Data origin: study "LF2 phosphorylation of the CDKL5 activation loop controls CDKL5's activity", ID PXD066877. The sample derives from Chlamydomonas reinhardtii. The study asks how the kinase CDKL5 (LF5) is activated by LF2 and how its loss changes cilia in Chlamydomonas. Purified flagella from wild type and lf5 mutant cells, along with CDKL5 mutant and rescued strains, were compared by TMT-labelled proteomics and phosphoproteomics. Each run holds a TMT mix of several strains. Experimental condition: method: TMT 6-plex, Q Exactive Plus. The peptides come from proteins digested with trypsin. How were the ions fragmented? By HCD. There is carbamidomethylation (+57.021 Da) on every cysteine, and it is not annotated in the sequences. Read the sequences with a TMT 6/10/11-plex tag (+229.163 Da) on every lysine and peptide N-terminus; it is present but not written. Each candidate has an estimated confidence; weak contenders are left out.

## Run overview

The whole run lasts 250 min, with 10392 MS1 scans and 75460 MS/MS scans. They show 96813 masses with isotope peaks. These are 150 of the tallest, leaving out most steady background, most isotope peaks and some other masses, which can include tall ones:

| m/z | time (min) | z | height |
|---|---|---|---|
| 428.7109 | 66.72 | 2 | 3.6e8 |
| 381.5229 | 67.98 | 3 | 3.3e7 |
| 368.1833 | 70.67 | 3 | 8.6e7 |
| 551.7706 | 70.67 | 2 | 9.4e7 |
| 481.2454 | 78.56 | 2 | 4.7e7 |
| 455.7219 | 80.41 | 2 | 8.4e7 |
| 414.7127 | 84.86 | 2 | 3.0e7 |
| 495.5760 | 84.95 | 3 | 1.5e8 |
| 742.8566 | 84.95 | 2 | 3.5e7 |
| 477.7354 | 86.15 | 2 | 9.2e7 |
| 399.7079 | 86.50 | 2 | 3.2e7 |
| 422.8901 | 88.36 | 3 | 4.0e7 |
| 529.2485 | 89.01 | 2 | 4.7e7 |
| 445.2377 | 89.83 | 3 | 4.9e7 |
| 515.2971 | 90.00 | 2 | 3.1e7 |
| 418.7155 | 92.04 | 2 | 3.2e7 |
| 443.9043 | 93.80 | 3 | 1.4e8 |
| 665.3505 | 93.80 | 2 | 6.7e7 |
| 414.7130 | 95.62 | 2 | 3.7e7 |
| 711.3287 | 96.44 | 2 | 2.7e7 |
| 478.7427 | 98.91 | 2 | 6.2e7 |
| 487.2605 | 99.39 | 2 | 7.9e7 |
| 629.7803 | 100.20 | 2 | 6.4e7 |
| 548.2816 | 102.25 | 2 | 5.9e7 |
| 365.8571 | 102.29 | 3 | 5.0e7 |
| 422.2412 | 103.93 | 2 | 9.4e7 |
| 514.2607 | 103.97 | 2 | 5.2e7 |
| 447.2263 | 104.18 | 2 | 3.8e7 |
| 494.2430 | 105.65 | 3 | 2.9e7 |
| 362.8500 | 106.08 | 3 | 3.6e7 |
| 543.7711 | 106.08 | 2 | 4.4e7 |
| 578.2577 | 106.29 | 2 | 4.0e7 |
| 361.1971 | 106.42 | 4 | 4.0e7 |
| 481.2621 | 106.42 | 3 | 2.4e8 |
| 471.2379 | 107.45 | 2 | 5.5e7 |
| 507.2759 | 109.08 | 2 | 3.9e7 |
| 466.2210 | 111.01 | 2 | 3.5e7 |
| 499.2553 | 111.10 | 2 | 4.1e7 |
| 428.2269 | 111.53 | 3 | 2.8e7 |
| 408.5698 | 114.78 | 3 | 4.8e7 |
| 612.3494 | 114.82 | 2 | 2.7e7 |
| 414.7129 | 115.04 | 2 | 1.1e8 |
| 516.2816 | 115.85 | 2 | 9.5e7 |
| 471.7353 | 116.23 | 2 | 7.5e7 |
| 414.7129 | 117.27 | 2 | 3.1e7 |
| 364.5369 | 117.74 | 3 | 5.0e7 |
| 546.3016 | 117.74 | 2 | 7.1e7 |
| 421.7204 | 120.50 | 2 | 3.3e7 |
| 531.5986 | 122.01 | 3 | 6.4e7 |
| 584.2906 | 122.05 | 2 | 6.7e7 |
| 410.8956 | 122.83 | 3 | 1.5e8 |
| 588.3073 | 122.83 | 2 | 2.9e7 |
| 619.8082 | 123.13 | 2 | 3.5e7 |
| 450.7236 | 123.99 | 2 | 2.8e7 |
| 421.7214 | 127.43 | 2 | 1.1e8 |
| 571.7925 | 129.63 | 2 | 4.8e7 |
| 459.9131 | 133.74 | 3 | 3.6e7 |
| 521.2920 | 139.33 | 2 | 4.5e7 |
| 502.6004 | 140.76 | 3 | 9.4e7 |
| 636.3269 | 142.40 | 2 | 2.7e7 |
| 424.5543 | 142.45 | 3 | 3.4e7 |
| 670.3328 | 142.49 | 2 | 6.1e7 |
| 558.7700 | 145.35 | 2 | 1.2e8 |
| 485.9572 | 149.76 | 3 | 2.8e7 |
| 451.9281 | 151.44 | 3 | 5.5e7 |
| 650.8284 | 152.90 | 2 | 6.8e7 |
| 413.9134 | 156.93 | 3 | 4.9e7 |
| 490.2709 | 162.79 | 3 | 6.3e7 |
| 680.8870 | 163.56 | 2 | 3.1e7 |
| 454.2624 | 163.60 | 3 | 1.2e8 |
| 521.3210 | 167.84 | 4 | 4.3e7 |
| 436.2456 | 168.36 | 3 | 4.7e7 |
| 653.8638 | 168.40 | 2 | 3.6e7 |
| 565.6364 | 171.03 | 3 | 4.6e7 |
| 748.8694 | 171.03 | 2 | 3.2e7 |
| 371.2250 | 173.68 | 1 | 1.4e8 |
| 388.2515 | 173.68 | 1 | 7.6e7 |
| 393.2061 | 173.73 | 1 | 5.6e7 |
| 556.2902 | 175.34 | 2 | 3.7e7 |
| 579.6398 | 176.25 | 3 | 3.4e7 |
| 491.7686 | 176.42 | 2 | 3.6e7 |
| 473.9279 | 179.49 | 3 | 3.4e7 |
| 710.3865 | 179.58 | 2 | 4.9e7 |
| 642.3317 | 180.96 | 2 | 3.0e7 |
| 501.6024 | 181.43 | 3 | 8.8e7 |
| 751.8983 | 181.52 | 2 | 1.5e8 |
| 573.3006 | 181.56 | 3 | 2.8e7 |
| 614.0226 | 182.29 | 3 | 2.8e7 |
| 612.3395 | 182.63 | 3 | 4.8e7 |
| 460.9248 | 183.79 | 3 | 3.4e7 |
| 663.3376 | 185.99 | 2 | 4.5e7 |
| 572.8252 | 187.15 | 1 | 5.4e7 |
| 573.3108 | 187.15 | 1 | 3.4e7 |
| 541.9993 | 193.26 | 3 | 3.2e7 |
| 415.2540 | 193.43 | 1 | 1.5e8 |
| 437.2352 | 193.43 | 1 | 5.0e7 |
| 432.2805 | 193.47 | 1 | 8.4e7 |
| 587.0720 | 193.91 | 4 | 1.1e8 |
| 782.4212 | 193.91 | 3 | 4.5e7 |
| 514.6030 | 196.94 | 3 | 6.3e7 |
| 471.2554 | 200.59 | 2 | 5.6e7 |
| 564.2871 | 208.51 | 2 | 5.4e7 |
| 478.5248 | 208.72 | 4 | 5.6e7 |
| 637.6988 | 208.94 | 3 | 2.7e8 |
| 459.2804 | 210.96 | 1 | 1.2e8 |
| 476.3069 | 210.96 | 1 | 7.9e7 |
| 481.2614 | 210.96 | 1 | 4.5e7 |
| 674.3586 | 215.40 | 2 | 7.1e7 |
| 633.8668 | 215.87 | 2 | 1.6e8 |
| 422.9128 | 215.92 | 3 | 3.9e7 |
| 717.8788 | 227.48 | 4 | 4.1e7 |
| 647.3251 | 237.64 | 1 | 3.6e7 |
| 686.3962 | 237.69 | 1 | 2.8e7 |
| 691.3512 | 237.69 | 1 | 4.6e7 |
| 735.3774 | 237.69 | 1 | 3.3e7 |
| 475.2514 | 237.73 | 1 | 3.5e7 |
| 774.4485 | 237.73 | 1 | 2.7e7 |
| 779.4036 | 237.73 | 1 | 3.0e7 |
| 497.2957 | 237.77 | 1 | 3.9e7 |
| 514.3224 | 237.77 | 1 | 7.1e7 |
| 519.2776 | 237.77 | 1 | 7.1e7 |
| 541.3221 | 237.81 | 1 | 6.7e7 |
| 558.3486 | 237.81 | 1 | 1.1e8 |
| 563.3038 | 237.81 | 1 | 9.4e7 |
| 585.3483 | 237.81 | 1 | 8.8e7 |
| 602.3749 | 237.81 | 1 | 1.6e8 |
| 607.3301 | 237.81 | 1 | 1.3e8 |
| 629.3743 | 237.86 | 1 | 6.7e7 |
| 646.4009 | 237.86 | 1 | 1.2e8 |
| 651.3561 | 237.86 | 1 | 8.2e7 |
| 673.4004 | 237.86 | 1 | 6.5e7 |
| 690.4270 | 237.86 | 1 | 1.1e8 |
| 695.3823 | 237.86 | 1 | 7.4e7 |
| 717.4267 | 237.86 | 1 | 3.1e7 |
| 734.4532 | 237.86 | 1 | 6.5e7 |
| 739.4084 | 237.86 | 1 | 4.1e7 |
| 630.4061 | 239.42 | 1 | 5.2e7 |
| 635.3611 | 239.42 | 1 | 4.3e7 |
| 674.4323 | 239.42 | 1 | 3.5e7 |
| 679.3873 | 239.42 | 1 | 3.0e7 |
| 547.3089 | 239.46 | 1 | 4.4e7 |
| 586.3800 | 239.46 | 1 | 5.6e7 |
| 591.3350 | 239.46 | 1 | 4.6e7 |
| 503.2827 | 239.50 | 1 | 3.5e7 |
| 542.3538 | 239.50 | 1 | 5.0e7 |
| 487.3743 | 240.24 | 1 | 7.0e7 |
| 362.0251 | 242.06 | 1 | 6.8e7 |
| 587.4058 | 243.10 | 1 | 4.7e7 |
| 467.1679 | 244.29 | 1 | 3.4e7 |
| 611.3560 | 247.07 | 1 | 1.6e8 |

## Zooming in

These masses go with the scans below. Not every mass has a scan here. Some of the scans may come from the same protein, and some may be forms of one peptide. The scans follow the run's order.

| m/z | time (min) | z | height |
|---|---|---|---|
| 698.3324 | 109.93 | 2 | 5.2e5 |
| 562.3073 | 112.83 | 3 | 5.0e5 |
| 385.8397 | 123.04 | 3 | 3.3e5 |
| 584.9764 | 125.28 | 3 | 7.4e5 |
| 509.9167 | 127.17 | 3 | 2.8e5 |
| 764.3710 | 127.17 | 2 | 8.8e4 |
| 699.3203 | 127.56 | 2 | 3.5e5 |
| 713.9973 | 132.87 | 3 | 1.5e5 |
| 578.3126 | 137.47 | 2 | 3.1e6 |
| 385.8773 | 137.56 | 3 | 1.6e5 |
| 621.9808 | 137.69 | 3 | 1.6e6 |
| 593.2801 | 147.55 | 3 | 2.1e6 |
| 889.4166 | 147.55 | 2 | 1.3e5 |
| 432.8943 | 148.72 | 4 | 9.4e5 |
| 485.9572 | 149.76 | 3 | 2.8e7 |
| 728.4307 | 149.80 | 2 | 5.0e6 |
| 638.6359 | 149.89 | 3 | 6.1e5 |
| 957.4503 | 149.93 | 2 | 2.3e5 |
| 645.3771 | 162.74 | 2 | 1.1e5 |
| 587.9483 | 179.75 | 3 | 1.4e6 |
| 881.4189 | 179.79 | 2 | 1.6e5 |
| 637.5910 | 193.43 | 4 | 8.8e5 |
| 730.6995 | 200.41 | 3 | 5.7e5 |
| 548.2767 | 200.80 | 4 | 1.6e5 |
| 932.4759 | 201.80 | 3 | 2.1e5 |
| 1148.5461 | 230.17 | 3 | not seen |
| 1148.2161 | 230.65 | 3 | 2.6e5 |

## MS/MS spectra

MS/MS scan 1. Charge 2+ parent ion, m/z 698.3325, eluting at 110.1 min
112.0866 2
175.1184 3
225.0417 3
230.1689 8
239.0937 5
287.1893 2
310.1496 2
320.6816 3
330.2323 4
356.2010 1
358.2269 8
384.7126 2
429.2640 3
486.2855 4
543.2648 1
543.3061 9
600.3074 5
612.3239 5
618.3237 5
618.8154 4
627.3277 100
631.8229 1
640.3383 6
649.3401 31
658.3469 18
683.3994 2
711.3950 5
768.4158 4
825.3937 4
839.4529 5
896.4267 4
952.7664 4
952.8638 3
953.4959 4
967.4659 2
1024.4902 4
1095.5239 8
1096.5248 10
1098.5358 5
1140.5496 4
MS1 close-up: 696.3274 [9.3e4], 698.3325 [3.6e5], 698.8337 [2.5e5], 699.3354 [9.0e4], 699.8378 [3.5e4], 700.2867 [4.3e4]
Candidate: GAAGGPAGANTS[+79.9663]R
Confidence: 55%
Alternative assignments: GAAGGPAGANT[+79.9663]SR, probability 40%
The peaks do not settle the modification site.
What each peak is (best match): {"precursor-H3PO4++": 649.3401, "b(5)": 543.3061, "b(2)": 358.2269, "intact tag": 230.1689, "b(9)": 839.4529, "b(7)": 711.3950, "b(8)": 768.4158, "a(2)": 330.2323, "b(4)": 486.2855, "b(10)": 953.4959, "y(1)": 175.1184, "b(3)": 429.2640, "b(1)": 287.1893, "a(7)": 683.3994, "imm. R-NH3": 112.0866}

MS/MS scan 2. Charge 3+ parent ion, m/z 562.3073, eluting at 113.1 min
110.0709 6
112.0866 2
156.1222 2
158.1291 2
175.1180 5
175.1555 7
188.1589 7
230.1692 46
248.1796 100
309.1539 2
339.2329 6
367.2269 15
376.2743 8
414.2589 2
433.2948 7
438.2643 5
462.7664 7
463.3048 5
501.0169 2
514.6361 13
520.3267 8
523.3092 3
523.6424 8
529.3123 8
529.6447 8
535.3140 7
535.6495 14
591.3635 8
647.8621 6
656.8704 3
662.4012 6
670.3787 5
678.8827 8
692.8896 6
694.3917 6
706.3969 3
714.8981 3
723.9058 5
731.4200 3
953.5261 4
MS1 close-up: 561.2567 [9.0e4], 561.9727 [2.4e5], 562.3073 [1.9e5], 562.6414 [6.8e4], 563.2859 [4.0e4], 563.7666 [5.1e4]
Candidate: AAVT[+79.9663]AATGAAASGK
Confidence: 40%
Alternative assignments: AAVTAAT[+79.9663]GAAASGK, probability 35%; something else, probability 25%
The peaks do not settle the modification site.
What each peak is (best match): {"intact tag": 230.1692, "y(3)": 520.3267, "y(1)": 376.2743, "precursor-H3PO4+++": 529.6447, "y(4)": 591.3635, "y(2)": 433.2948, "y(5)": 662.4012}

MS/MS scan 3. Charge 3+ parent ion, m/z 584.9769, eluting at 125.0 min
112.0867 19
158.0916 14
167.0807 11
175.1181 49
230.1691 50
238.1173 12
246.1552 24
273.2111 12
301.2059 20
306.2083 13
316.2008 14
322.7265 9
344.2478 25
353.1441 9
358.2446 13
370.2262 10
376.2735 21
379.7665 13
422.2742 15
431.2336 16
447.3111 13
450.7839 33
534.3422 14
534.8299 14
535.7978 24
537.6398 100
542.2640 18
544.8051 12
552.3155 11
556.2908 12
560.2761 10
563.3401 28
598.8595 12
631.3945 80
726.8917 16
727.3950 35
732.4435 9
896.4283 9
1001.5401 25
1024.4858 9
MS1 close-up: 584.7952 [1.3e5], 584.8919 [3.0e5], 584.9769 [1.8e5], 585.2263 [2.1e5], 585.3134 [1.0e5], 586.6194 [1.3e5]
Candidate: KGAAGGPAGANTS[+79.9663]R
Confidence: 85%
Alternative assignments: KGAAGGPAGANT[+79.9663]SR, probability 10%
The peaks do not settle the modification site.
What each peak is (best match): {"intact tag": 230.1691, "y(1)": 175.1181, "b(6)++": 450.7839, "b(9)++": 563.3401, "imm. R-NH3": 112.0867, "b(5)++": 422.2742, "b(8)++": 534.8299, "y(1)-NH3": 158.0916, "b(3)++": 358.2446, "b(10)++": 598.8595, "precursor-H3PO4+++": 552.3155, "b(2)++": 322.7265}

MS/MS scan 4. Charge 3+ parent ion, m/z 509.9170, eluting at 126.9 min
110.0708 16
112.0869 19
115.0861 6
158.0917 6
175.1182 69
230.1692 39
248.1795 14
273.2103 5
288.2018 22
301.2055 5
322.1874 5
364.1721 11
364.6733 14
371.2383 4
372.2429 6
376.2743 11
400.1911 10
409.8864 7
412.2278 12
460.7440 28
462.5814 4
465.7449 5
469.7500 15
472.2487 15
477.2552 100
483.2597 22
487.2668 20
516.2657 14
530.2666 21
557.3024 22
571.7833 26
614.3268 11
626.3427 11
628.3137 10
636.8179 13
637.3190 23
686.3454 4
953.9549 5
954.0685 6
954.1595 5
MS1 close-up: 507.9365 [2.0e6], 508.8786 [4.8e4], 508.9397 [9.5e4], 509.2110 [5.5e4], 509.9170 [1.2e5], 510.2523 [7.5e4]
Candidate: AADRTEGET[+79.9663]LR
Confidence: 99%
What each peak is: {"precursor-H3PO4+++": 477.2552, "y(1)": 175.1182, "intact tag": 230.1692, "b(9)-H3PO4++": 571.7833, "y(2)": 288.2018, "y(5)-H3PO4": 557.3024, "b(8)++": 530.2666, "b(3)": 487.2668, "imm. R-NH3": 112.0869, "y(8)-H3PO4++": 472.2487, "b(4)-NH3": 626.3427, "y(1)-NH3": 158.0917, "b(2)": 372.2429, "b(4)++": 322.1874, "a(1)": 273.2103, "b(7)++": 465.7449, "b(1)": 301.2055, "y(6)-H3PO4": 686.3454, "y(3)-H3PO4": 371.2383}

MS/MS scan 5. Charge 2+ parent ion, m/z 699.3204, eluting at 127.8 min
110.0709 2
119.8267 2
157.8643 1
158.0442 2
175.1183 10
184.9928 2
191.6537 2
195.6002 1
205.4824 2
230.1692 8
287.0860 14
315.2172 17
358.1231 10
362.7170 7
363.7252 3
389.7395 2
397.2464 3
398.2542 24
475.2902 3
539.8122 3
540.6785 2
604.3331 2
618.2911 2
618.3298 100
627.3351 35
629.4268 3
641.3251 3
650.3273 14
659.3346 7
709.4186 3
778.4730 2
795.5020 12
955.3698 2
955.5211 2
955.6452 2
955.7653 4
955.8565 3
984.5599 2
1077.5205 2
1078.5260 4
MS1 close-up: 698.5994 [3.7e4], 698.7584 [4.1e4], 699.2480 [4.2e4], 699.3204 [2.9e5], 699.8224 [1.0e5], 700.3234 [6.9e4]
Candidate: unknown

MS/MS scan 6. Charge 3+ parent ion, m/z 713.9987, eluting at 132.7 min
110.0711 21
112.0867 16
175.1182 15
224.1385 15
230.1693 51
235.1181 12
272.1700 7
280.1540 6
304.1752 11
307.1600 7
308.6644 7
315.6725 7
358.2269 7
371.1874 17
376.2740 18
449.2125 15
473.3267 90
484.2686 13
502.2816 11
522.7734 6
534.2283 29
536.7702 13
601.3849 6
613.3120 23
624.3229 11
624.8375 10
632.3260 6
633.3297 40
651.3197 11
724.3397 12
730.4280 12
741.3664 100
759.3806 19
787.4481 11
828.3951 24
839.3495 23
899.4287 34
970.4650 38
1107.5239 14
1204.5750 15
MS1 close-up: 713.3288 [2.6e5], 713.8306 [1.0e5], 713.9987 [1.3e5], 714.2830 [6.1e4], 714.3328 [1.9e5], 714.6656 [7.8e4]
Candidate: QGS[+79.9663]EQPPHAASPGGSGPGGR
Confidence: 99%
What each peak is: {"y(9)": 741.3664, "intact tag": 230.1693, "y(12)": 970.4650, "y(11)": 899.4287, "y(10)": 828.3951, "b(5)": 839.3495, "b(4)-H3PO4": 613.3120, "imm. H": 110.0711, "y(9)++": 371.1874, "imm. R-NH3": 112.0867, "y(1)": 175.1182, "y(14)": 1204.5750, "y(13)": 1107.5239, "b(8)-H3PO4++": 536.7702, "b(3)-H3PO4": 484.2686, "y(9)-NH3": 724.3397, "internal PH": 235.1181, "y(15)++": 651.3197, "b(1)": 358.2269}

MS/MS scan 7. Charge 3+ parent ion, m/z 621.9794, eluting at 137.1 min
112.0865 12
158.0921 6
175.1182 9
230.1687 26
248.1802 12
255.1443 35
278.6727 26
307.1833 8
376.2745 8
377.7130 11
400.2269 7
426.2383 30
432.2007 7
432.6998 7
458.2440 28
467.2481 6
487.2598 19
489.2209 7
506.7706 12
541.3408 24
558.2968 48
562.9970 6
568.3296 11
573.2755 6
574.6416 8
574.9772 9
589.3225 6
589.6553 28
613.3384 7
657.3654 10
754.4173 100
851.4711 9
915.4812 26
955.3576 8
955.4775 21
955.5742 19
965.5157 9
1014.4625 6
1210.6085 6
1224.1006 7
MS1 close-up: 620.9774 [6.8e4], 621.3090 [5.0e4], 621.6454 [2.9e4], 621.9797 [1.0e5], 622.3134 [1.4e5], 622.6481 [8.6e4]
Candidate: RTS[+79.9663]GSTGGPPVASGAPR
Confidence: 75%
Alternative assignments: RT[+79.9663]SGSTGGPPVASGAPR, probability 20%
The peaks do not settle the modification site.
What each peak is (best match): {"y(8)": 754.4173, "y(6)": 558.2968, "y(2)-NH3": 255.1443, "y(9)++": 426.2383, "b(8)-H3PO4++": 458.2440, "b(3)-H3PO4++": 278.6727, "intact tag": 230.1687, "b(8)-H3PO4": 915.4812, "y(5)": 487.2598, "b(9)-H3PO4++": 506.7706, "imm. R-NH3": 112.0865, "y(8)++": 377.7130, "y(7)": 657.3654, "y(1)": 175.1182, "y(11)": 965.5157, "y(9)": 851.4711, "b(4)-H3PO4++": 307.1833, "y(4)": 400.2269, "y(14)": 1210.6085, "y(1)-NH3": 158.0921, "precursor-H3PO4+++": 589.3225}

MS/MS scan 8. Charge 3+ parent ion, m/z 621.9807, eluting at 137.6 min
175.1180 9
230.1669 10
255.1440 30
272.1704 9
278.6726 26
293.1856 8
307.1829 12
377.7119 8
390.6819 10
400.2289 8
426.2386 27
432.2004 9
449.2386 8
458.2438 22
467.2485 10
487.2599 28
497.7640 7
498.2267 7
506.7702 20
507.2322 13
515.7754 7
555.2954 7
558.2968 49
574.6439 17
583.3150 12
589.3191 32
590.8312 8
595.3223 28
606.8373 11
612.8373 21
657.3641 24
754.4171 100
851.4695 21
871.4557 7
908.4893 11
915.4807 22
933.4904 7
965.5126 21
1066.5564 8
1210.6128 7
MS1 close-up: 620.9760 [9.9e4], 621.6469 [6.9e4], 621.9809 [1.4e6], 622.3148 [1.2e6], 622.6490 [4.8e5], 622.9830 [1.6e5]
Candidate: RTS[+79.9663]GSTGGPPVASGAPR
Confidence: 75%
Alternative assignments: RT[+79.9663]SGSTGGPPVASGAPR, probability 25%
The peaks do not settle the modification site.
What each peak is (best match): {"y(8)": 754.4171, "y(6)": 558.2968, "precursor-H3PO4+++": 589.3191, "y(2)-NH3": 255.1440, "y(5)": 487.2599, "y(9)++": 426.2386, "b(3)-H3PO4++": 278.6726, "y(7)": 657.3641, "b(8)-H3PO4": 915.4807, "b(8)-H3PO4++": 458.2438, "y(9)": 851.4695, "y(11)": 965.5126, "b(9)-H3PO4++": 506.7702, "b(8)++": 507.2322, "b(4)-H3PO4++": 307.1829, "y(10)": 908.4893, "intact tag": 230.1669, "b(5)-H2O++": 390.6819, "y(2)": 272.1704, "y(1)": 175.1180, "y(12)": 1066.5564, "y(4)": 400.2289, "y(8)++": 377.7119, "b(10)-H3PO4++": 555.2954, "b(8)-H2O++": 498.2267, "y(14)": 1210.6128}

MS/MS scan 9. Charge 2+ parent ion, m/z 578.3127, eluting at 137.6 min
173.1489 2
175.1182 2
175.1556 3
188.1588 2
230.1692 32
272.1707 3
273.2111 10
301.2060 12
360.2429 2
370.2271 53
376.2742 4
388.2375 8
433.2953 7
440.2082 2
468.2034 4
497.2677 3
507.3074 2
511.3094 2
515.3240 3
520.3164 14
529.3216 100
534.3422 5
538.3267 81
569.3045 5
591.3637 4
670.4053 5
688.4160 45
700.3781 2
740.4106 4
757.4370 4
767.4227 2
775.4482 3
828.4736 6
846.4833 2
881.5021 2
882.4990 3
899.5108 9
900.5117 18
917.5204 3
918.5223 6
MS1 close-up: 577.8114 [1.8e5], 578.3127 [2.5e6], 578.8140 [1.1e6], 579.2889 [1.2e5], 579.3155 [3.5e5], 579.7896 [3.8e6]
Candidate: AS[+79.9663]PGTGK
Confidence: 99%
What each peak is: {"precursor-H3PO4++": 529.3216, "b(2)-H3PO4": 370.2271, "y(5)": 688.4160, "intact tag": 230.1692, "b(1)": 301.2060, "a(1)": 273.2111, "y(2)": 433.2953, "precursor-H2O++": 569.3045, "y(5)-H2O": 670.4053, "y(3)": 534.3422, "y(1)": 376.2742, "y(6)-H3PO4": 757.4370, "b(2)": 468.2034, "y(4)": 591.3637, "a(2)": 440.2082}

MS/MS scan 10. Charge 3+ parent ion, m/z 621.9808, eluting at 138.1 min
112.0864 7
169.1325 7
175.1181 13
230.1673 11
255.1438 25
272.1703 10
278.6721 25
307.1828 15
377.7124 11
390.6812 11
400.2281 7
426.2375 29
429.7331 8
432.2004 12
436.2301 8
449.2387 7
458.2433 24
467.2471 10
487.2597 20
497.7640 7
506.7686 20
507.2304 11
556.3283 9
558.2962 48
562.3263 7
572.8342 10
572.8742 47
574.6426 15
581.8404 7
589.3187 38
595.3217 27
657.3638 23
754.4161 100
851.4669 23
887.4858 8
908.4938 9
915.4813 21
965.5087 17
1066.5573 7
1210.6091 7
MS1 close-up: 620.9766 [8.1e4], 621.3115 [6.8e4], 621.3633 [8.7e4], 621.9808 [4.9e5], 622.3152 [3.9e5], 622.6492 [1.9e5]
Candidate: RTS[+79.9663]GSTGGPPVASGAPR
Confidence: 80%
Alternative assignments: RT[+79.9663]SGSTGGPPVASGAPR, probability 20%
The peaks do not settle the modification site.
What each peak is (best match): {"y(8)": 754.4161, "y(6)": 558.2962, "precursor-H3PO4+++": 589.3187, "y(9)++": 426.2375, "b(3)-H3PO4++": 278.6721, "y(2)-NH3": 255.1438, "b(8)-H3PO4++": 458.2433, "y(9)": 851.4669, "y(7)": 657.3638, "b(8)-H3PO4": 915.4813, "y(5)": 487.2597, "b(9)-H3PO4++": 506.7686, "y(11)": 965.5087, "b(4)-H3PO4++": 307.1828, "y(1)": 175.1181, "intact tag": 230.1673, "b(5)-H2O++": 390.6812, "y(8)++": 377.7124, "b(8)++": 507.2304, "y(2)": 272.1703, "y(10)": 908.4938, "b(7)-H3PO4++": 429.7331, "imm. R-NH3": 112.0864, "y(14)": 1210.6091, "y(12)": 1066.5573, "y(4)": 400.2281}

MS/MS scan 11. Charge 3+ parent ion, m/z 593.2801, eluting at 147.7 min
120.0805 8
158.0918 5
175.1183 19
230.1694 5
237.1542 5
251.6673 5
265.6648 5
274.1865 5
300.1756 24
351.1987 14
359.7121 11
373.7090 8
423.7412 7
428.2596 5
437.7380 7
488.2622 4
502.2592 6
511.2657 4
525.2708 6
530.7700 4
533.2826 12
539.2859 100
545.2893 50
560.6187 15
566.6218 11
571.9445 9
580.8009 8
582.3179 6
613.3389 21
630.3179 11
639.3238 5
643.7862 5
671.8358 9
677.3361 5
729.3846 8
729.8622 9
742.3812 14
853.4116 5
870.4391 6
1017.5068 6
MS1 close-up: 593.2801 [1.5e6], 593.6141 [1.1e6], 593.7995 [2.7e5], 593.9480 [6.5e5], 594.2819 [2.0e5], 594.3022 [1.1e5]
Candidate: SRGS[+79.9663]FQEGQAM[+15.9949]VR
Confidence: 95%
What each peak is: {"b(4)-H3PO4++": 300.1756, "y(6)-CH4SO": 613.3389, "y(1)": 175.1183, "precursor-H3PO4+++": 560.6187, "y(7)-CH4SO": 742.3812, "b(10)-H3PO4++": 630.3179, "precursor-CH4SO+++": 571.9445, "imm. F": 120.0805, "b(5)-H3PO4++": 373.7090, "b(6)-H3PO4++": 437.7380, "y(8)-CH4SO": 870.4391, "y(9)-CH4SO": 1017.5068, "b(7)-H3PO4++": 502.2592, "intact tag": 230.1694, "y(4)-CH4SO": 428.2596, "b(2)++": 237.1542, "y(1)-NH3": 158.0918, "b(9)++": 643.7862, "y(2)": 274.1865, "y(6)": 677.3361, "b(3)++": 265.6648, "b(8)-H3PO4++": 530.7700}

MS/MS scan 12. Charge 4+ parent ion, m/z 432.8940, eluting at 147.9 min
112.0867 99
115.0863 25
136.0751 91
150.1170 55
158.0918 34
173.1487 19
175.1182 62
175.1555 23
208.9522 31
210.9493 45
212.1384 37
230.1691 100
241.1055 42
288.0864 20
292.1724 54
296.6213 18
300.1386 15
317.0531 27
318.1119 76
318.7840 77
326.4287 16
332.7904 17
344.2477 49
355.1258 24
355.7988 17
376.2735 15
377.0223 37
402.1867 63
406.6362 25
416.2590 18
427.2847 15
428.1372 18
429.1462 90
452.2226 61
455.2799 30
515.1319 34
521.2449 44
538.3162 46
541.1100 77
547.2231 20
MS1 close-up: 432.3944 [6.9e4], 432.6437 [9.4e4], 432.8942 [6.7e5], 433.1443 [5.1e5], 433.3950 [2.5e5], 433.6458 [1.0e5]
Candidate: no confident match

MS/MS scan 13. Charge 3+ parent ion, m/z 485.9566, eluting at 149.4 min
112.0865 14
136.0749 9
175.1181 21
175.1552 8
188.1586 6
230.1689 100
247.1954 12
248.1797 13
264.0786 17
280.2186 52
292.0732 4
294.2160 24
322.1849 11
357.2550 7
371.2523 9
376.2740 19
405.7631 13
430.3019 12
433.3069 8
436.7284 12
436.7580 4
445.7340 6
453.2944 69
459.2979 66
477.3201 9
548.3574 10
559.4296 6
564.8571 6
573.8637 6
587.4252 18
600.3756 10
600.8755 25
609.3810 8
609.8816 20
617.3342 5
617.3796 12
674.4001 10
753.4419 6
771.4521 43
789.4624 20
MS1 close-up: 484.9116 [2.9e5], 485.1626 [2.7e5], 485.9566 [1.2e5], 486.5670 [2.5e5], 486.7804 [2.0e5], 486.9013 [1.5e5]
Candidate: KPGS[+79.9663]ATK
Confidence: 95%
What each peak is: {"intact tag": 230.1689, "precursor-H3PO4+++": 453.2944, "y(6)-H3PO4": 771.4521, "b(1)++": 294.2160, "y(1)": 376.2740, "b(1)": 587.4252, "b(4)-H3PO4++": 405.7631, "y(4)-H3PO4": 617.3796, "y(5)-H3PO4": 674.4001, "y(3)": 548.3574, "b(3)++": 371.2523, "y(2)": 477.3201, "a(1)": 559.4296}

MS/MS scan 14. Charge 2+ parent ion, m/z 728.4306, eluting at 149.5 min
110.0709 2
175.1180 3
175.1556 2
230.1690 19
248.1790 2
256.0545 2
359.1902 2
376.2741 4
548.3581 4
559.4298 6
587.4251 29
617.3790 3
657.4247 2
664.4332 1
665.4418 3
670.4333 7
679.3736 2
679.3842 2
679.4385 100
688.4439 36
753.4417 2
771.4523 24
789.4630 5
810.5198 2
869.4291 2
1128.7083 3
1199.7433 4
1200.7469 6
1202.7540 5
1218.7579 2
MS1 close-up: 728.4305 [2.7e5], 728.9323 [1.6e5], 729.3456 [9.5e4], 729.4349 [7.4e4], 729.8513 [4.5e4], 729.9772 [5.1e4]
The same neutral mass as scan 13, at another charge and at about the same time. Recurring here: scan 13's b(1), y(1) and y(3).
Candidate: KPGS[+79.9663]ATK
Confidence: 95%
What each peak is: {"precursor-H3PO4++": 679.4385, "b(1)": 587.4251, "y(6)-H3PO4": 771.4523, "intact tag": 230.1690, "a(1)": 559.4298, "y(1)": 376.2741, "y(3)": 548.3581, "y(4)-H3PO4": 617.3790, "b(4)-H3PO4": 810.5198, "y(6)": 869.4291}

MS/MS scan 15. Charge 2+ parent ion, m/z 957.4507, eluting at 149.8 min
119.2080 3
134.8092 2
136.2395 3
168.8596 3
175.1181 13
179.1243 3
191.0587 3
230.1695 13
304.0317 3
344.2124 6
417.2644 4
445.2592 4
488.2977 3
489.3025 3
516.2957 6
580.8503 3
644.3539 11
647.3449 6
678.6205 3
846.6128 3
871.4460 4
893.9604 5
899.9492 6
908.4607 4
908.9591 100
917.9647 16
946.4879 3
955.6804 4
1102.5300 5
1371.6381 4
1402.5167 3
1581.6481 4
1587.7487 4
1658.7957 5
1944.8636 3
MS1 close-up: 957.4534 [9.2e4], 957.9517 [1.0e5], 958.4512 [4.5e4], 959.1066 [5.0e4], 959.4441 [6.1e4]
Candidate: NTAQASSGPGS[+79.9663]GSGSLAR
Confidence: 60%
Alternative assignments: NTAQAS[+79.9663]SGPGSGSGSLAR, probability 15%; NTAQASS[+79.9663]GPGSGSGSLAR, probability 10%; something else, probability 15%
The peaks do not settle the modification site.
What each peak is (best match): {"intact tag": 230.1695, "y(1)": 175.1181, "b(4)": 644.3539, "b(3)": 516.2957, "b(1)": 344.2124, "y(7)": 647.3449, "a(2)": 417.2644, "b(7)-H2O": 871.4460, "precursor-H3PO4++": 908.4607, "b(2)": 445.2592, "a(3)": 488.2977}

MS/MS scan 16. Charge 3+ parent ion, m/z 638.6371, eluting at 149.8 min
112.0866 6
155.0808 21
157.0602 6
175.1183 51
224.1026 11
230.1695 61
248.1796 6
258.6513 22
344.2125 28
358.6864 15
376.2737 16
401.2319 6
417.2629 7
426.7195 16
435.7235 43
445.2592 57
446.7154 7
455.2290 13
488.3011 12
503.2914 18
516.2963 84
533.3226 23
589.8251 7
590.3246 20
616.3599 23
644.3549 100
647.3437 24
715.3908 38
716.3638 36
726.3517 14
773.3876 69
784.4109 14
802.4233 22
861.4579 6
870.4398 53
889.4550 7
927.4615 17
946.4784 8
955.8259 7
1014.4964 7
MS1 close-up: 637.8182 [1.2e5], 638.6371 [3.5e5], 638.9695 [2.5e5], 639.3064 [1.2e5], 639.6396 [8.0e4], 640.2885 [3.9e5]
Candidate: NTAQASSGPGS[+79.9663]GSGSLAR
Confidence: 98%
What each peak is: {"b(4)": 644.3549, "b(3)": 516.2963, "y(9)-H3PO4": 773.3876, "intact tag": 230.1695, "b(2)": 445.2592, "y(10)-H3PO4": 870.4398, "y(1)": 175.1183, "y(10)-H3PO4++": 435.7235, "b(5)": 715.3908, "y(8)-H3PO4": 716.3638, "b(1)": 344.2125, "y(7)": 647.3437, "a(4)": 616.3599, "b(6)": 802.4233, "internal GP": 155.0808, "y(6)": 590.3246, "y(5)": 503.2914, "y(11)-H3PO4": 927.4615, "y(8)-H3PO4++": 358.6864, "b(6)-H2O": 784.4109, "a(3)": 488.3011, "b(8)": 946.4784, "a(2)": 417.2629, "y(12)-H3PO4": 1014.4964, "b(7)": 889.4550, "imm. R-NH3": 112.0866, "a(7)": 861.4579}

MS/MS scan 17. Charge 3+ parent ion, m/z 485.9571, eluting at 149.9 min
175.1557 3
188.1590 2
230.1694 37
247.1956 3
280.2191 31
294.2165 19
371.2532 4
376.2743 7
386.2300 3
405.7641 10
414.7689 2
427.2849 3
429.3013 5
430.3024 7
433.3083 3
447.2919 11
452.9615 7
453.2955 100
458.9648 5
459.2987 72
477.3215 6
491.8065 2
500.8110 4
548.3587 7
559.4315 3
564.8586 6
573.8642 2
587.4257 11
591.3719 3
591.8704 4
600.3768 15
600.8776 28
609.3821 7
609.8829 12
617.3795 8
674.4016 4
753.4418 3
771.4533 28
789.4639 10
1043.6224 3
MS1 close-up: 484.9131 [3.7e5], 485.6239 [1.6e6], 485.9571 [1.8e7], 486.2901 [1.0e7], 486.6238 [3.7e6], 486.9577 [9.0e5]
The same precursor as scan 13. The peaks in common include scan 13's b(1), b(1)++, b(3)++, y(1), y(2) and y(3).
Candidate: KPGS[+79.9663]ATK
Confidence: 99%
What each peak is: {"precursor-H3PO4+++": 453.2955, "intact tag": 230.1694, "y(6)-H3PO4": 771.4533, "b(1)++": 294.2165, "b(1)": 587.4257, "b(4)-H3PO4++": 405.7641, "y(4)-H3PO4": 617.3795, "y(1)": 376.2743, "y(3)": 548.3587, "y(2)": 477.3215, "b(3)++": 371.2532, "y(5)-H3PO4": 674.4016, "y(6)-H3PO4++": 386.2300, "a(1)": 559.4315, "b(6)-H3PO4++": 491.8065}

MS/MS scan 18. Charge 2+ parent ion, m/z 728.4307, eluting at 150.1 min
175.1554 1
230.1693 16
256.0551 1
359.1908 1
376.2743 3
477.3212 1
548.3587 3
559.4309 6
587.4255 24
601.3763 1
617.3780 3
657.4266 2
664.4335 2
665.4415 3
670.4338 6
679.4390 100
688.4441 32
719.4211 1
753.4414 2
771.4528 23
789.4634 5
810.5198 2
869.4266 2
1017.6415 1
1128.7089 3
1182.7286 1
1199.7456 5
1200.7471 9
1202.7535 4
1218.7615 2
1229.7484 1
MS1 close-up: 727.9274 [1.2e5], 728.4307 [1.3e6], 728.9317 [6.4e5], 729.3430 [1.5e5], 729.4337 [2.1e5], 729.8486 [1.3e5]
Same precursor as scan 14. The peaks in common include scan 14's b(1), y(1), y(3) and y(6).
Candidate: KPGS[+79.9663]ATK
Confidence: 99%
What each peak is: {"precursor-H3PO4++": 679.4390, "b(1)": 587.4255, "y(6)-H3PO4": 771.4528, "intact tag": 230.1693, "a(1)": 559.4309, "y(1)": 376.2743, "y(3)": 548.3587, "y(4)-H3PO4": 617.3780, "b(4)-H3PO4": 810.5198, "y(6)": 869.4266, "y(2)": 477.3212, "precursor-H2O++": 719.4211}

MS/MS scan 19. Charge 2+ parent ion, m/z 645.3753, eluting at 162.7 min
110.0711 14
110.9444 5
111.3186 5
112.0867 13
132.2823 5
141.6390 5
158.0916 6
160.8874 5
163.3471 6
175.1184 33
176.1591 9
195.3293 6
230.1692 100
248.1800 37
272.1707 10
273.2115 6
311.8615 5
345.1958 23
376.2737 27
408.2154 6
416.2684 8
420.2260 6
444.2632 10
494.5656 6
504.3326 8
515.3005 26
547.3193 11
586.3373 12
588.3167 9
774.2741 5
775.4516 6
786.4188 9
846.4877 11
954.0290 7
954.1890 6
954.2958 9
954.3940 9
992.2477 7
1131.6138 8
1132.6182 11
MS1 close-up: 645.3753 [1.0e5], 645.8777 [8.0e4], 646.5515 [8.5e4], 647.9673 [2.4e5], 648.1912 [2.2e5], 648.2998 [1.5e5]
Candidate: DVAAAEQK
Confidence: 99%
What each peak is: {"intact tag": 230.1692, "y(1)": 376.2737, "b(3)": 515.3005, "b(1)": 345.1958, "b(4)": 586.3373, "y(6)": 846.4877, "b(2)": 444.2632, "b(6)": 786.4188, "a(2)": 416.2684, "y(2)": 504.3326, "y(5)": 775.4516}

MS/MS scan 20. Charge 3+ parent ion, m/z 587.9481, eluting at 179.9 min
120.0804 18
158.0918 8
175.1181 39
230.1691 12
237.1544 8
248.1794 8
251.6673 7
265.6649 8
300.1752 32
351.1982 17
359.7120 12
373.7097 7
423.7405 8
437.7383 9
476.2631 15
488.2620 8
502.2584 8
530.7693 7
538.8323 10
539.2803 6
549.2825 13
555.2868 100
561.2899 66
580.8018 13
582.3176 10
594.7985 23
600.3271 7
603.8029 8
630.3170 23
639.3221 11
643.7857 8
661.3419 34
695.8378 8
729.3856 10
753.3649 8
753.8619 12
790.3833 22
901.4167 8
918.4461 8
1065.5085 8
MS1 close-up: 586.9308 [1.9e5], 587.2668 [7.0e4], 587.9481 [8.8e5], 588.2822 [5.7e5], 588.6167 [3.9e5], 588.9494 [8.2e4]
Against scan 11, this peptide measures about 16.00 Da lighter. Shared peaks include scan 11's b(2)++, b(3)++, b(9)++ and y(1). Shifted by that mass: scan 11's y(6) to 661.3419.
Candidate: SRGS[+79.9663]FQEGQAMVR
Confidence: 95%
What each peak is: {"precursor-H3PO4+++": 555.2868, "y(1)": 175.1181, "y(6)": 661.3419, "b(4)-H3PO4++": 300.1752, "b(10)-H3PO4++": 630.3170, "b(9)-H3PO4++": 594.7985, "y(7)": 790.3833, "imm. F": 120.0804, "y(4)": 476.2631, "intact tag": 230.1691, "b(6)-H3PO4++": 437.7383, "b(7)-H3PO4++": 502.2584, "b(3)++": 265.6649, "y(8)": 918.4461, "y(1)-NH3": 158.0918, "b(2)++": 237.1544, "y(8)-NH3": 901.4167, "b(11)-H3PO4++": 695.8378, "y(9)": 1065.5085, "b(9)++": 643.7857, "b(5)-H3PO4++": 373.7097, "b(8)-H3PO4++": 530.7693}

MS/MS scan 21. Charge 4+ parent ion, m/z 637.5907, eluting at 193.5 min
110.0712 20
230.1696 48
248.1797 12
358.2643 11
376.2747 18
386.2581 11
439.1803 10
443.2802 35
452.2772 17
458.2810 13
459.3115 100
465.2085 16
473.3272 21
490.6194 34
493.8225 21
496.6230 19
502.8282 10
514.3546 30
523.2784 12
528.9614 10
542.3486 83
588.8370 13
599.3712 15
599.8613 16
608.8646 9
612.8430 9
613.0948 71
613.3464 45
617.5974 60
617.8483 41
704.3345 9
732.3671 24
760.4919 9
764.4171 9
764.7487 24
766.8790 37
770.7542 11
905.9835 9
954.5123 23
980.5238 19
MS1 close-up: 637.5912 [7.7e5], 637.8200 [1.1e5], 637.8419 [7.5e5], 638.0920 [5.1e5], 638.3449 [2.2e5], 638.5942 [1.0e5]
Candidate: GVGVPPEDDRPDS[+79.9663]PSKK
Confidence: 99%
What each peak is: {"y(4)++": 459.3115, "b(4)": 542.3486, "precursor-H3PO4++++": 613.0948, "intact tag": 230.1696, "precursor-H3PO4++++ 13C": 613.3464, "b(13)-H3PO4++": 766.8790, "b(3)": 443.2802, "a(4)": 514.3546, "b(12)++": 732.3671, "y(13)-H3PO4++": 954.5123, "y(5)-H3PO4++": 493.8225, "b(8)": 980.5238, "y(1)": 376.2747, "y(7)-H3PO4++": 599.8613, "y(9)+++": 523.2784, "a(2)": 358.2643, "b(2)": 386.2581, "internal PPED": 439.1803, "y(12)-H3PO4++": 905.9835}

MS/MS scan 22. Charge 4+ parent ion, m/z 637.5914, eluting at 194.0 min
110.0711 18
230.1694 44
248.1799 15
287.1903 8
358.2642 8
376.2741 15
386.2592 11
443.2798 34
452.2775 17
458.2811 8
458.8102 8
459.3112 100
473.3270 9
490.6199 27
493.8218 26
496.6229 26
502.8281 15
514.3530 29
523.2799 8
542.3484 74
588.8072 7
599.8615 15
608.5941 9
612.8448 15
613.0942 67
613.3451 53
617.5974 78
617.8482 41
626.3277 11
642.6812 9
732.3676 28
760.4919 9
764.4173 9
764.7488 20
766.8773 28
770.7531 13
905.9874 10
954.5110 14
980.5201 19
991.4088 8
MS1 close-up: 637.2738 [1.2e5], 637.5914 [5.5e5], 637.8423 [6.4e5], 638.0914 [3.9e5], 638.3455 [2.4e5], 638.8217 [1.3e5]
Same precursor as scan 21. Recurring here: scan 21's b(2), b(3), b(4), b(8), b(12)++, y(1), y(4)++ and y(9)+++.
Candidate: GVGVPPEDDRPDS[+79.9663]PSKK
Confidence: 98%
What each peak is: {"y(4)++": 459.3112, "b(4)": 542.3484, "precursor-H3PO4++++": 613.0942, "precursor-H3PO4++++ 13C": 613.3451, "intact tag": 230.1694, "b(3)": 443.2798, "a(4)": 514.3530, "b(12)++": 732.3676, "b(13)-H3PO4++": 766.8773, "y(5)-H3PO4++": 493.8218, "b(8)": 980.5201, "y(1)": 376.2741, "y(7)-H3PO4++": 599.8615, "y(13)-H3PO4++": 954.5110, "b(10)++": 626.3277, "b(2)": 386.2592, "y(12)-H3PO4++": 905.9874, "a(2)": 358.2642, "b(1)": 287.1903, "y(9)+++": 523.2799}

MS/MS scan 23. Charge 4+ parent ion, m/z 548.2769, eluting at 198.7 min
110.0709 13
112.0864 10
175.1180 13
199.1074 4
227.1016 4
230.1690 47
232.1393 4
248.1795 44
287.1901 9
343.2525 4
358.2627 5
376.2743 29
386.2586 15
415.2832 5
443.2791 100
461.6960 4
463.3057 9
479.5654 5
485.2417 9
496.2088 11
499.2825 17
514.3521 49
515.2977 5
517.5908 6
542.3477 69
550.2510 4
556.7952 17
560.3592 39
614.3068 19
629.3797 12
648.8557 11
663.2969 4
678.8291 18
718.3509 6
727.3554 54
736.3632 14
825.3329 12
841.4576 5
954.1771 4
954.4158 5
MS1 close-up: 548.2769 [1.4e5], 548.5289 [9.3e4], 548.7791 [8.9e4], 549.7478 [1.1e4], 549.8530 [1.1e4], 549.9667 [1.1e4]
Against scan 21, this peptide measures about 357.26 Da lighter. The peaks in common include scan 21's b(2), b(3), b(4) and y(1).
Candidate: GVGVPPEDDRPDS[+79.9663]PSK
Confidence: 99%
What each peak is: {"b(3)": 443.2791, "b(4)": 542.3477, "y(4)": 727.3554, "a(4)": 514.3521, "intact tag": 230.1690, "y(3)": 560.3592, "y(1)": 376.2743, "y(9)-H3PO4++": 614.3068, "y(10)-H3PO4++": 678.8291, "y(7)-H3PO4++": 499.2825, "y(8)-H3PO4++": 556.7952, "b(2)": 386.2586, "y(4)-H3PO4": 629.3797, "imm. R-NH3": 112.0864, "b(1)": 287.1901, "y(2)": 463.3057, "y(6)-H3PO4": 841.4576, "a(2)": 358.2627, "a(3)": 415.2832, "y(9)++": 663.2969, "internal PE-CO": 199.1074, "internal PE": 227.1016, "y(12)+++": 550.2510}

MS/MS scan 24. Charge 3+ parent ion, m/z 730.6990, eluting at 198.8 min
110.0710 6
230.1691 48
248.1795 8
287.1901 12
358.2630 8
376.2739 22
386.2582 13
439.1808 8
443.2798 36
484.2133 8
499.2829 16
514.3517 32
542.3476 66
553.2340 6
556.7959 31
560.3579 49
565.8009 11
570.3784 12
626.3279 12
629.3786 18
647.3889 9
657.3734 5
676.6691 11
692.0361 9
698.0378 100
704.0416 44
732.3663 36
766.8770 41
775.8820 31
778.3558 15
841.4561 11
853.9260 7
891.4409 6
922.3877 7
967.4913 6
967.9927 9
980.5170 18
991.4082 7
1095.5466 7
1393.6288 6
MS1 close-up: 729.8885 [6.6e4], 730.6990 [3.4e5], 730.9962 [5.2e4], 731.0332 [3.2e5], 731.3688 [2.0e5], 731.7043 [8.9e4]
The same neutral mass as scan 23, in a different charge state and at about the same time. The peaks in common include that scan's b(1), b(2), b(3), b(4), y(1) and y(3).
Candidate: GVGVPPEDDRPDS[+79.9663]PSK
Confidence: 99%
What each peak is: {"precursor-H3PO4+++": 698.0378, "b(4)": 542.3476, "y(3)": 560.3579, "intact tag": 230.1691, "b(13)-H3PO4++": 766.8770, "b(3)": 443.2798, "b(12)++": 732.3663, "a(4)": 514.3517, "y(8)-H3PO4++": 556.7959, "y(12)-H3PO4++": 775.8820, "y(1)": 376.2739, "y(4)-H3PO4": 629.3786, "b(8)": 980.5170, "y(7)-H3PO4++": 499.2829, "b(2)": 386.2582, "b(1)": 287.1901, "b(10)++": 626.3279, "y(6)-H3PO4": 841.4561, "a(2)": 358.2630, "internal PPED": 439.1808, "internal DDRP": 484.2133, "b(9)": 1095.5466, "y(14)-H3PO4++": 853.9260}

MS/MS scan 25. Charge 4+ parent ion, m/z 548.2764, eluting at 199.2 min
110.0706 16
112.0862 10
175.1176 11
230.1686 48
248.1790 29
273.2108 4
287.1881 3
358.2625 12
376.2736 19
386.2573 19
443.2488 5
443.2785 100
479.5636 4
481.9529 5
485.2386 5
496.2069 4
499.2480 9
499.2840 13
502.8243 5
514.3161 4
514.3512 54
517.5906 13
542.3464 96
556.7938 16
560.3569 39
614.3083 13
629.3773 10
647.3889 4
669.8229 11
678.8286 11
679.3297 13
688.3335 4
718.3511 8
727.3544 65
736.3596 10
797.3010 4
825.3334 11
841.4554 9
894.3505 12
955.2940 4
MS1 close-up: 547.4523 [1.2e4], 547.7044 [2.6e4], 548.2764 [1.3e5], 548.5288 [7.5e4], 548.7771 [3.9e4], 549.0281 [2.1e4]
Same neutral mass as scan 24, at another charge and at about the same time. Shared peaks include scan 24's b(1), b(2), b(3), b(4), y(1) and y(3).
Candidate: GVGVPPEDDRPDS[+79.9663]PSK
Confidence: 99%
What each peak is: {"b(3)": 443.2785, "b(4)": 542.3464, "y(4)": 727.3544, "a(4)": 514.3512, "intact tag": 230.1686, "y(3)": 560.3569, "y(1)": 376.2736, "b(2)": 386.2573, "y(8)-H3PO4++": 556.7938, "y(7)-H3PO4++": 499.2840, "y(10)-H3PO4++ 13C": 679.3297, "y(9)-H3PO4++": 614.3083, "a(2)": 358.2625, "y(10)-H3PO4++": 678.8286, "y(4)-H3PO4": 629.3773, "imm. R-NH3": 112.0862, "y(6)-H3PO4": 841.4554, "b(1)": 287.1881}

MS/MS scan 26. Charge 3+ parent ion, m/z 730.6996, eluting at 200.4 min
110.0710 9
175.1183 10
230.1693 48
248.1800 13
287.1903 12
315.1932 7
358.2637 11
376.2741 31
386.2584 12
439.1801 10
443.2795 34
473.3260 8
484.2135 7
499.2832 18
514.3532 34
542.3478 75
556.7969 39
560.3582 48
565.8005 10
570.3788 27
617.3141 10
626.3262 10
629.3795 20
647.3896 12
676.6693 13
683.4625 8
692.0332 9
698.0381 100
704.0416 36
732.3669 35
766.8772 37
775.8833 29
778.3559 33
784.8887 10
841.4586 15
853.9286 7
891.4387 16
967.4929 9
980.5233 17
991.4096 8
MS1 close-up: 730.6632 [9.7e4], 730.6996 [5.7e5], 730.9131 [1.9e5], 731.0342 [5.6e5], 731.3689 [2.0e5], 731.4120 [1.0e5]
The same neutral mass as scan 25, in a different charge state. The peaks in common include that scan's b(1), b(2), b(3), b(4), y(1) and y(3).
Candidate: GVGVPPEDDRPDS[+79.9663]PSK
Confidence: 99%
What each peak is: {"precursor-H3PO4+++": 698.0381, "b(4)": 542.3478, "intact tag": 230.1693, "y(3)": 560.3582, "y(8)-H3PO4++": 556.7969, "b(13)-H3PO4++": 766.8772, "b(12)++": 732.3669, "b(3)": 443.2795, "a(4)": 514.3532, "y(1)": 376.2741, "y(12)-H3PO4++": 775.8833, "y(4)-H3PO4": 629.3795, "y(7)-H3PO4++": 499.2832, "b(8)": 980.5233, "y(6)-H3PO4": 841.4586, "b(2)": 386.2584, "b(1)": 287.1903, "a(2)": 358.2637, "b(10)++": 626.3262, "internal PPED": 439.1801, "y(14)-H3PO4++": 853.9286, "y(4)-H3PO4++": 315.1932, "internal DDRP": 484.2135}

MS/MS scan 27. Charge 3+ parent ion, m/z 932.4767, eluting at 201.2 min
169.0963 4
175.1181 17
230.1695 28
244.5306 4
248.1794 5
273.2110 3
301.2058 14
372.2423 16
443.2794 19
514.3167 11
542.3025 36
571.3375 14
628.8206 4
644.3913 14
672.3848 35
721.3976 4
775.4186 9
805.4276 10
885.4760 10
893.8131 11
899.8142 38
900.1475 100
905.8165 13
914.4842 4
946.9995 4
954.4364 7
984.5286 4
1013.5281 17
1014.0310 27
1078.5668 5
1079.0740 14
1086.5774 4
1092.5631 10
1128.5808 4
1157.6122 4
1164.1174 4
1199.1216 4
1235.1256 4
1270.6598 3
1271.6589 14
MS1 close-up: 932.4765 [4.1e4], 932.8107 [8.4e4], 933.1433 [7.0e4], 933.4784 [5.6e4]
Candidate: AAAAGTPTGGANSPAVAAARPPS[+79.9663]PGAAAR
Confidence: 90%
What each peak is: {"precursor-H3PO4+++ 13C": 900.1475, "precursor-H3PO4+++": 899.8142, "y(6)": 542.3025, "b(6)": 672.3848, "intact tag": 230.1695, "y(23)-H3PO4++ 13C": 1014.0310, "b(3)": 443.2794, "y(23)-H3PO4++": 1013.5281, "y(1)": 175.1181, "b(2)": 372.2423, "b(1)": 301.2058, "b(5)": 571.3375, "a(6)": 644.3913, "b(4)": 514.3167, "y(9)-H3PO4": 805.4276, "y(25)-H3PO4++": 1092.5631, "b(23)-H3PO4++": 1078.5668, "y(16)-H3PO4++": 721.3976, "b(20)++": 946.9995, "y(21)-H3PO4++": 914.4842, "internal PA": 169.0963, "y(28)-H3PO4++": 1199.1216, "b(10)": 984.5286, "a(1)": 273.2110}

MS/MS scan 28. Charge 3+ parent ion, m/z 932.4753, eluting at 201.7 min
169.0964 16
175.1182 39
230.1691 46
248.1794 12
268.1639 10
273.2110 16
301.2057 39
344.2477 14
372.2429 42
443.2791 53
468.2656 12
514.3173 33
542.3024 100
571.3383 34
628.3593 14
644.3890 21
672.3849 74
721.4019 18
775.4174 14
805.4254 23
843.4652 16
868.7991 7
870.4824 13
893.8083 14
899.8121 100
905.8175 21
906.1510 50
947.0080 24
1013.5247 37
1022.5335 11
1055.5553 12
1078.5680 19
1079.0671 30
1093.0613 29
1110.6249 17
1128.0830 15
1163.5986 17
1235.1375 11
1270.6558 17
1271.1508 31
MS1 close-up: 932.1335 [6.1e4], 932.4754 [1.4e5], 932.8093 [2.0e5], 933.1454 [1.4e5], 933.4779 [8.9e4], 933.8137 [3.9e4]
Same precursor as scan 27. Shared peaks include scan 27's b(2), b(3), b(4), b(5), b(6), b(20)++, y(1) and y(6).
Candidate: AAAAGTPTGGANSPAVAAARPPS[+79.9663]PGAAAR
Confidence: 90%
What each peak is: {"y(6)": 542.3024, "precursor-H3PO4+++": 899.8121, "b(6)": 672.3849, "b(3)": 443.2791, "intact tag": 230.1691, "b(2)": 372.2429, "y(1)": 175.1182, "b(1)": 301.2057, "y(23)-H3PO4++": 1013.5247, "b(5)": 571.3383, "b(4)": 514.3173, "b(23)-H3PO4++ 13C": 1079.0671, "b(20)++": 947.0080, "y(9)-H3PO4": 805.4254, "a(6)": 644.3890, "b(23)-H3PO4++": 1078.5680, "y(16)-H3PO4++": 721.4019, "y(27)-H3PO4++": 1163.5986, "a(1)": 273.2110, "internal PA": 169.0964, "y(26)-H3PO4++": 1128.0830, "a(2)": 344.2477, "b(8)": 870.4824, "b(11)": 1055.5553, "internal PAV": 268.1639}

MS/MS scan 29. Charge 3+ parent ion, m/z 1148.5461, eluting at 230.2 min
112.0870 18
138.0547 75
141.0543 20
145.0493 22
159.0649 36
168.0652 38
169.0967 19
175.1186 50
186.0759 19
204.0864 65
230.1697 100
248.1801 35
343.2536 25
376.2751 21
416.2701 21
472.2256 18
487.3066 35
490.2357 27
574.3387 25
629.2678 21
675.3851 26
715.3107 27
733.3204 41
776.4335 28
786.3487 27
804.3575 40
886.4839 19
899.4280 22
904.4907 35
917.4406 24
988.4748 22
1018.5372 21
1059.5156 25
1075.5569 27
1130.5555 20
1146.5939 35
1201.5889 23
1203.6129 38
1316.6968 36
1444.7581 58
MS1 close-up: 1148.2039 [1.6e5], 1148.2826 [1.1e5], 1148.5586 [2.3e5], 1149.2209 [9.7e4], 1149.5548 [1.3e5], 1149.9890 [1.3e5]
Candidate: SVASTTQGGGAGLQPYGS[+79.9663]GGGAAAAAALAGGEGGGGSR picked at isotope +1
Confidence: 85%
Alternative assignments: SVASTTQGGGAGLQPY[+79.9663]GSGGGAAAAAALAGGEGGGGSR picked at isotope +1, probability 10%
The peaks do not settle the modification site.
What each peak is (best match): {"intact tag": 230.1697, "b(14)": 1444.7581, "y(1)": 175.1186, "y(9)": 733.3204, "y(10)": 804.3575, "b(12)": 1203.6129, "b(13)": 1316.6968, "b(3)": 487.3066, "b(7)": 904.4907, "b(11)": 1146.5939, "b(6)": 776.4335, "y(10)-H2O": 786.3487, "y(6)": 490.2357, "y(9)-H2O": 715.3107, "b(10)": 1075.5569, "b(5)": 675.3851, "y(13)": 1059.5156, "b(4)": 574.3387, "y(11)": 917.4406, "y(15)": 1201.5889, "y(11)-H2O": 899.4280, "y(12)": 988.4748, "b(2)": 416.2701, "b(9)": 1018.5372, "y(14)": 1130.5555, "b(7)-H2O": 886.4839, "imm. R-NH3": 112.0870, "y(6)-H2O": 472.2256}

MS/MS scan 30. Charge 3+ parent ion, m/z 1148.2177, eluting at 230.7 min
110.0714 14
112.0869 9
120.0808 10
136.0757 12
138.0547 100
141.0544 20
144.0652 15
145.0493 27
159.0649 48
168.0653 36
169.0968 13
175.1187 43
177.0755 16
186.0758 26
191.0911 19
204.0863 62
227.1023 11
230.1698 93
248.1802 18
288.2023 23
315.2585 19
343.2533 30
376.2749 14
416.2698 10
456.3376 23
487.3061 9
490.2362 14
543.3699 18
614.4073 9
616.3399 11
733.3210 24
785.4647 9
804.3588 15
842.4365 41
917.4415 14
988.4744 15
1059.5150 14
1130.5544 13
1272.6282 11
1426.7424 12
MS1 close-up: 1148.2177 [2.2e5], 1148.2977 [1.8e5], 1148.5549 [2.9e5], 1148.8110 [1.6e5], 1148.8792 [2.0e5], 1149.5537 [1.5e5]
Candidate: SVAS[+79.9663]TTQGGGAGLQPYGSGGGAAAAAALAGGEGGGGSR
Confidence: 30%
Alternative assignments: SVASTT[+79.9663]QGGGAGLQPYGSGGGAAAAAALAGGEGGGGSR, probability 25%; SVAST[+79.9663]TQGGGAGLQPYGSGGGAAAAAALAGGEGGGGSR, probability 25%; something else, probability 20%
The peaks do not settle the modification site.
What each peak is (best match): {"intact tag": 230.1698, "y(1)": 175.1187, "y(9)": 733.3210, "y(10)": 804.3588, "y(12)": 988.4744, "y(11)": 917.4415, "y(6)": 490.2362, "y(13)": 1059.5150, "y(14)": 1130.5544, "b(14)-H3PO4": 1426.7424, "imm. Y": 136.0757, "y(16)": 1272.6282, "b(2)": 416.2698, "imm. R-NH3": 112.0869, "b(3)": 487.3061}

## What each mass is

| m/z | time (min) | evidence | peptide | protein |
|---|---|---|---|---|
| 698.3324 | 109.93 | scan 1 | GAAGGPAGANTS[+79.9663]R (site uncertain) | Cilia- and flagella-associated protein 263 (A0A2K3CQ22) |
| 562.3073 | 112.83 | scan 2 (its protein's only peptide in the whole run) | AAVT[+79.9663]AATGAAASGK (only a guess) | Sulfhydryl oxidase (A0A2K3DV09), if the peptide is right (rests on one peptide) |
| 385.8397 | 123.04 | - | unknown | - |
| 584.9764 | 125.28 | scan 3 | KGAAGGPAGANTS[+79.9663]R (site uncertain) | Cilia- and flagella-associated protein 263 (A0A2K3CQ22) |
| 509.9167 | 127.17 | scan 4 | AADRTEGET[+79.9663]LR | Trichohyalin-plectin-homology domain-containing protein (A0A2K3E0E3) |
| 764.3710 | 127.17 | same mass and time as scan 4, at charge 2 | AADRTEGET[+79.9663]LR | Trichohyalin-plectin-homology domain-containing protein (A0A2K3E0E3) |
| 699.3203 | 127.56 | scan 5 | unknown | - |
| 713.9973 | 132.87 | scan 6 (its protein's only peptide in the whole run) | QGS[+79.9663]EQPPHAASPGGSGPGGR | non-specific serine/threonine protein kinase (A0A2K3E3A7) (rests on one peptide) |
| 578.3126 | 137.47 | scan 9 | AS[+79.9663]PGTGK | Uncharacterized protein (A8IR09) |
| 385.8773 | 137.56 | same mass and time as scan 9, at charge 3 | AS[+79.9663]PGTGK | Uncharacterized protein (A8IR09) |
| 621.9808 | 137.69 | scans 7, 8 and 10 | RTS[+79.9663]GSTGGPPVASGAPR (site uncertain) | Testis-expressed sequence 9 protein (A0A2K3DSS2) |
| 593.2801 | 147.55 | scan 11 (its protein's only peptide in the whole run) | SRGS[+79.9663]FQEGQAM[+15.9949]VR | Uncharacterized protein (A8J0T8) (rests on one peptide) |
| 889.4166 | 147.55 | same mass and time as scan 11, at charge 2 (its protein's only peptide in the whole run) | SRGS[+79.9663]FQEGQAM[+15.9949]VR | Uncharacterized protein (A8J0T8) (rests on one peptide) |
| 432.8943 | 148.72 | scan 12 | unknown | - |
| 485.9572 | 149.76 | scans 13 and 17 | KPGS[+79.9663]ATK | CFAP46 |
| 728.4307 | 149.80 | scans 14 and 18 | KPGS[+79.9663]ATK | CFAP46 |
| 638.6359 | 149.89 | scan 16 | NTAQASSGPGS[+79.9663]GSGSLAR | Uncharacterized protein (A8IR09) |
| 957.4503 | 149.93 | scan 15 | NTAQASSGPGS[+79.9663]GSGSLAR (site uncertain) | Uncharacterized protein (A8IR09) |
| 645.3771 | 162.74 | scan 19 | DVAAAEQK | Trichohyalin-plectin-homology domain-containing protein (A0A2K3E0E3) |
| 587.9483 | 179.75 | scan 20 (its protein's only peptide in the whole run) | SRGS[+79.9663]FQEGQAMVR | Uncharacterized protein (A8J0T8) (rests on one peptide) |
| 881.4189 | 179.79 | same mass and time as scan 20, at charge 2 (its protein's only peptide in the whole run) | SRGS[+79.9663]FQEGQAMVR | Uncharacterized protein (A8J0T8) (rests on one peptide) |
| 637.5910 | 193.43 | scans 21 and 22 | GVGVPPEDDRPDS[+79.9663]PSKK | CFAP46 |
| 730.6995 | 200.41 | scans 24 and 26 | GVGVPPEDDRPDS[+79.9663]PSK | CFAP46 |
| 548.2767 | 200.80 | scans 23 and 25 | GVGVPPEDDRPDS[+79.9663]PSK | CFAP46 |
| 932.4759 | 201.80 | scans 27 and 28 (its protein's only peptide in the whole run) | AAAAGTPTGGANSPAVAAARPPS[+79.9663]PGAAAR | Flagellar associated protein (A0A2K3DBF1) (rests on one peptide) |
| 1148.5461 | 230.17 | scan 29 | SVASTTQGGGAGLQPYGS[+79.9663]GGGAAAAAALAGGEGGGGSR picked at isotope +1 (site uncertain) | Cilia- and flagella-associated protein 263 (A0A2K3CQ22) |
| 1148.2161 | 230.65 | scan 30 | SVAS[+79.9663]TTQGGGAGLQPYGSGGGAAAAAALAGGEGGGGSR (site uncertain) | Cilia- and flagella-associated protein 263 (A0A2K3CQ22) |

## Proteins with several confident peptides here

- Scans 1, 3, 29 and 30: 3 peptides of Cilia- and flagella-associated protein 263 (CHLRE_17g717150v5, A0A2K3CQ22). These scans cover residues 71-84 and 367-404 of its 409 residues.
- Scans 4 and 19: 2 peptides of Trichohyalin-plectin-homology domain-containing protein (CHLRE_02g078550v5, A0A2K3E0E3). These scans cover residues 190-200 and 307-314 of its 462 residues.
- Scans 9, 15 and 16: 2 peptides of Uncharacterized protein (CHLRE_17g739201v5, A8IR09). These scans cover residues 109-133 of its 372 residues.
- Scans 13, 14, 17, 18, 21, 22, 23, 24, 25 and 26: 3 peptides of Cilia- and flagella-associated protein 46 (CFAP46, A8ICS9). These scans cover residues 2349-2365 and 2368-2374 of its 2784 residues.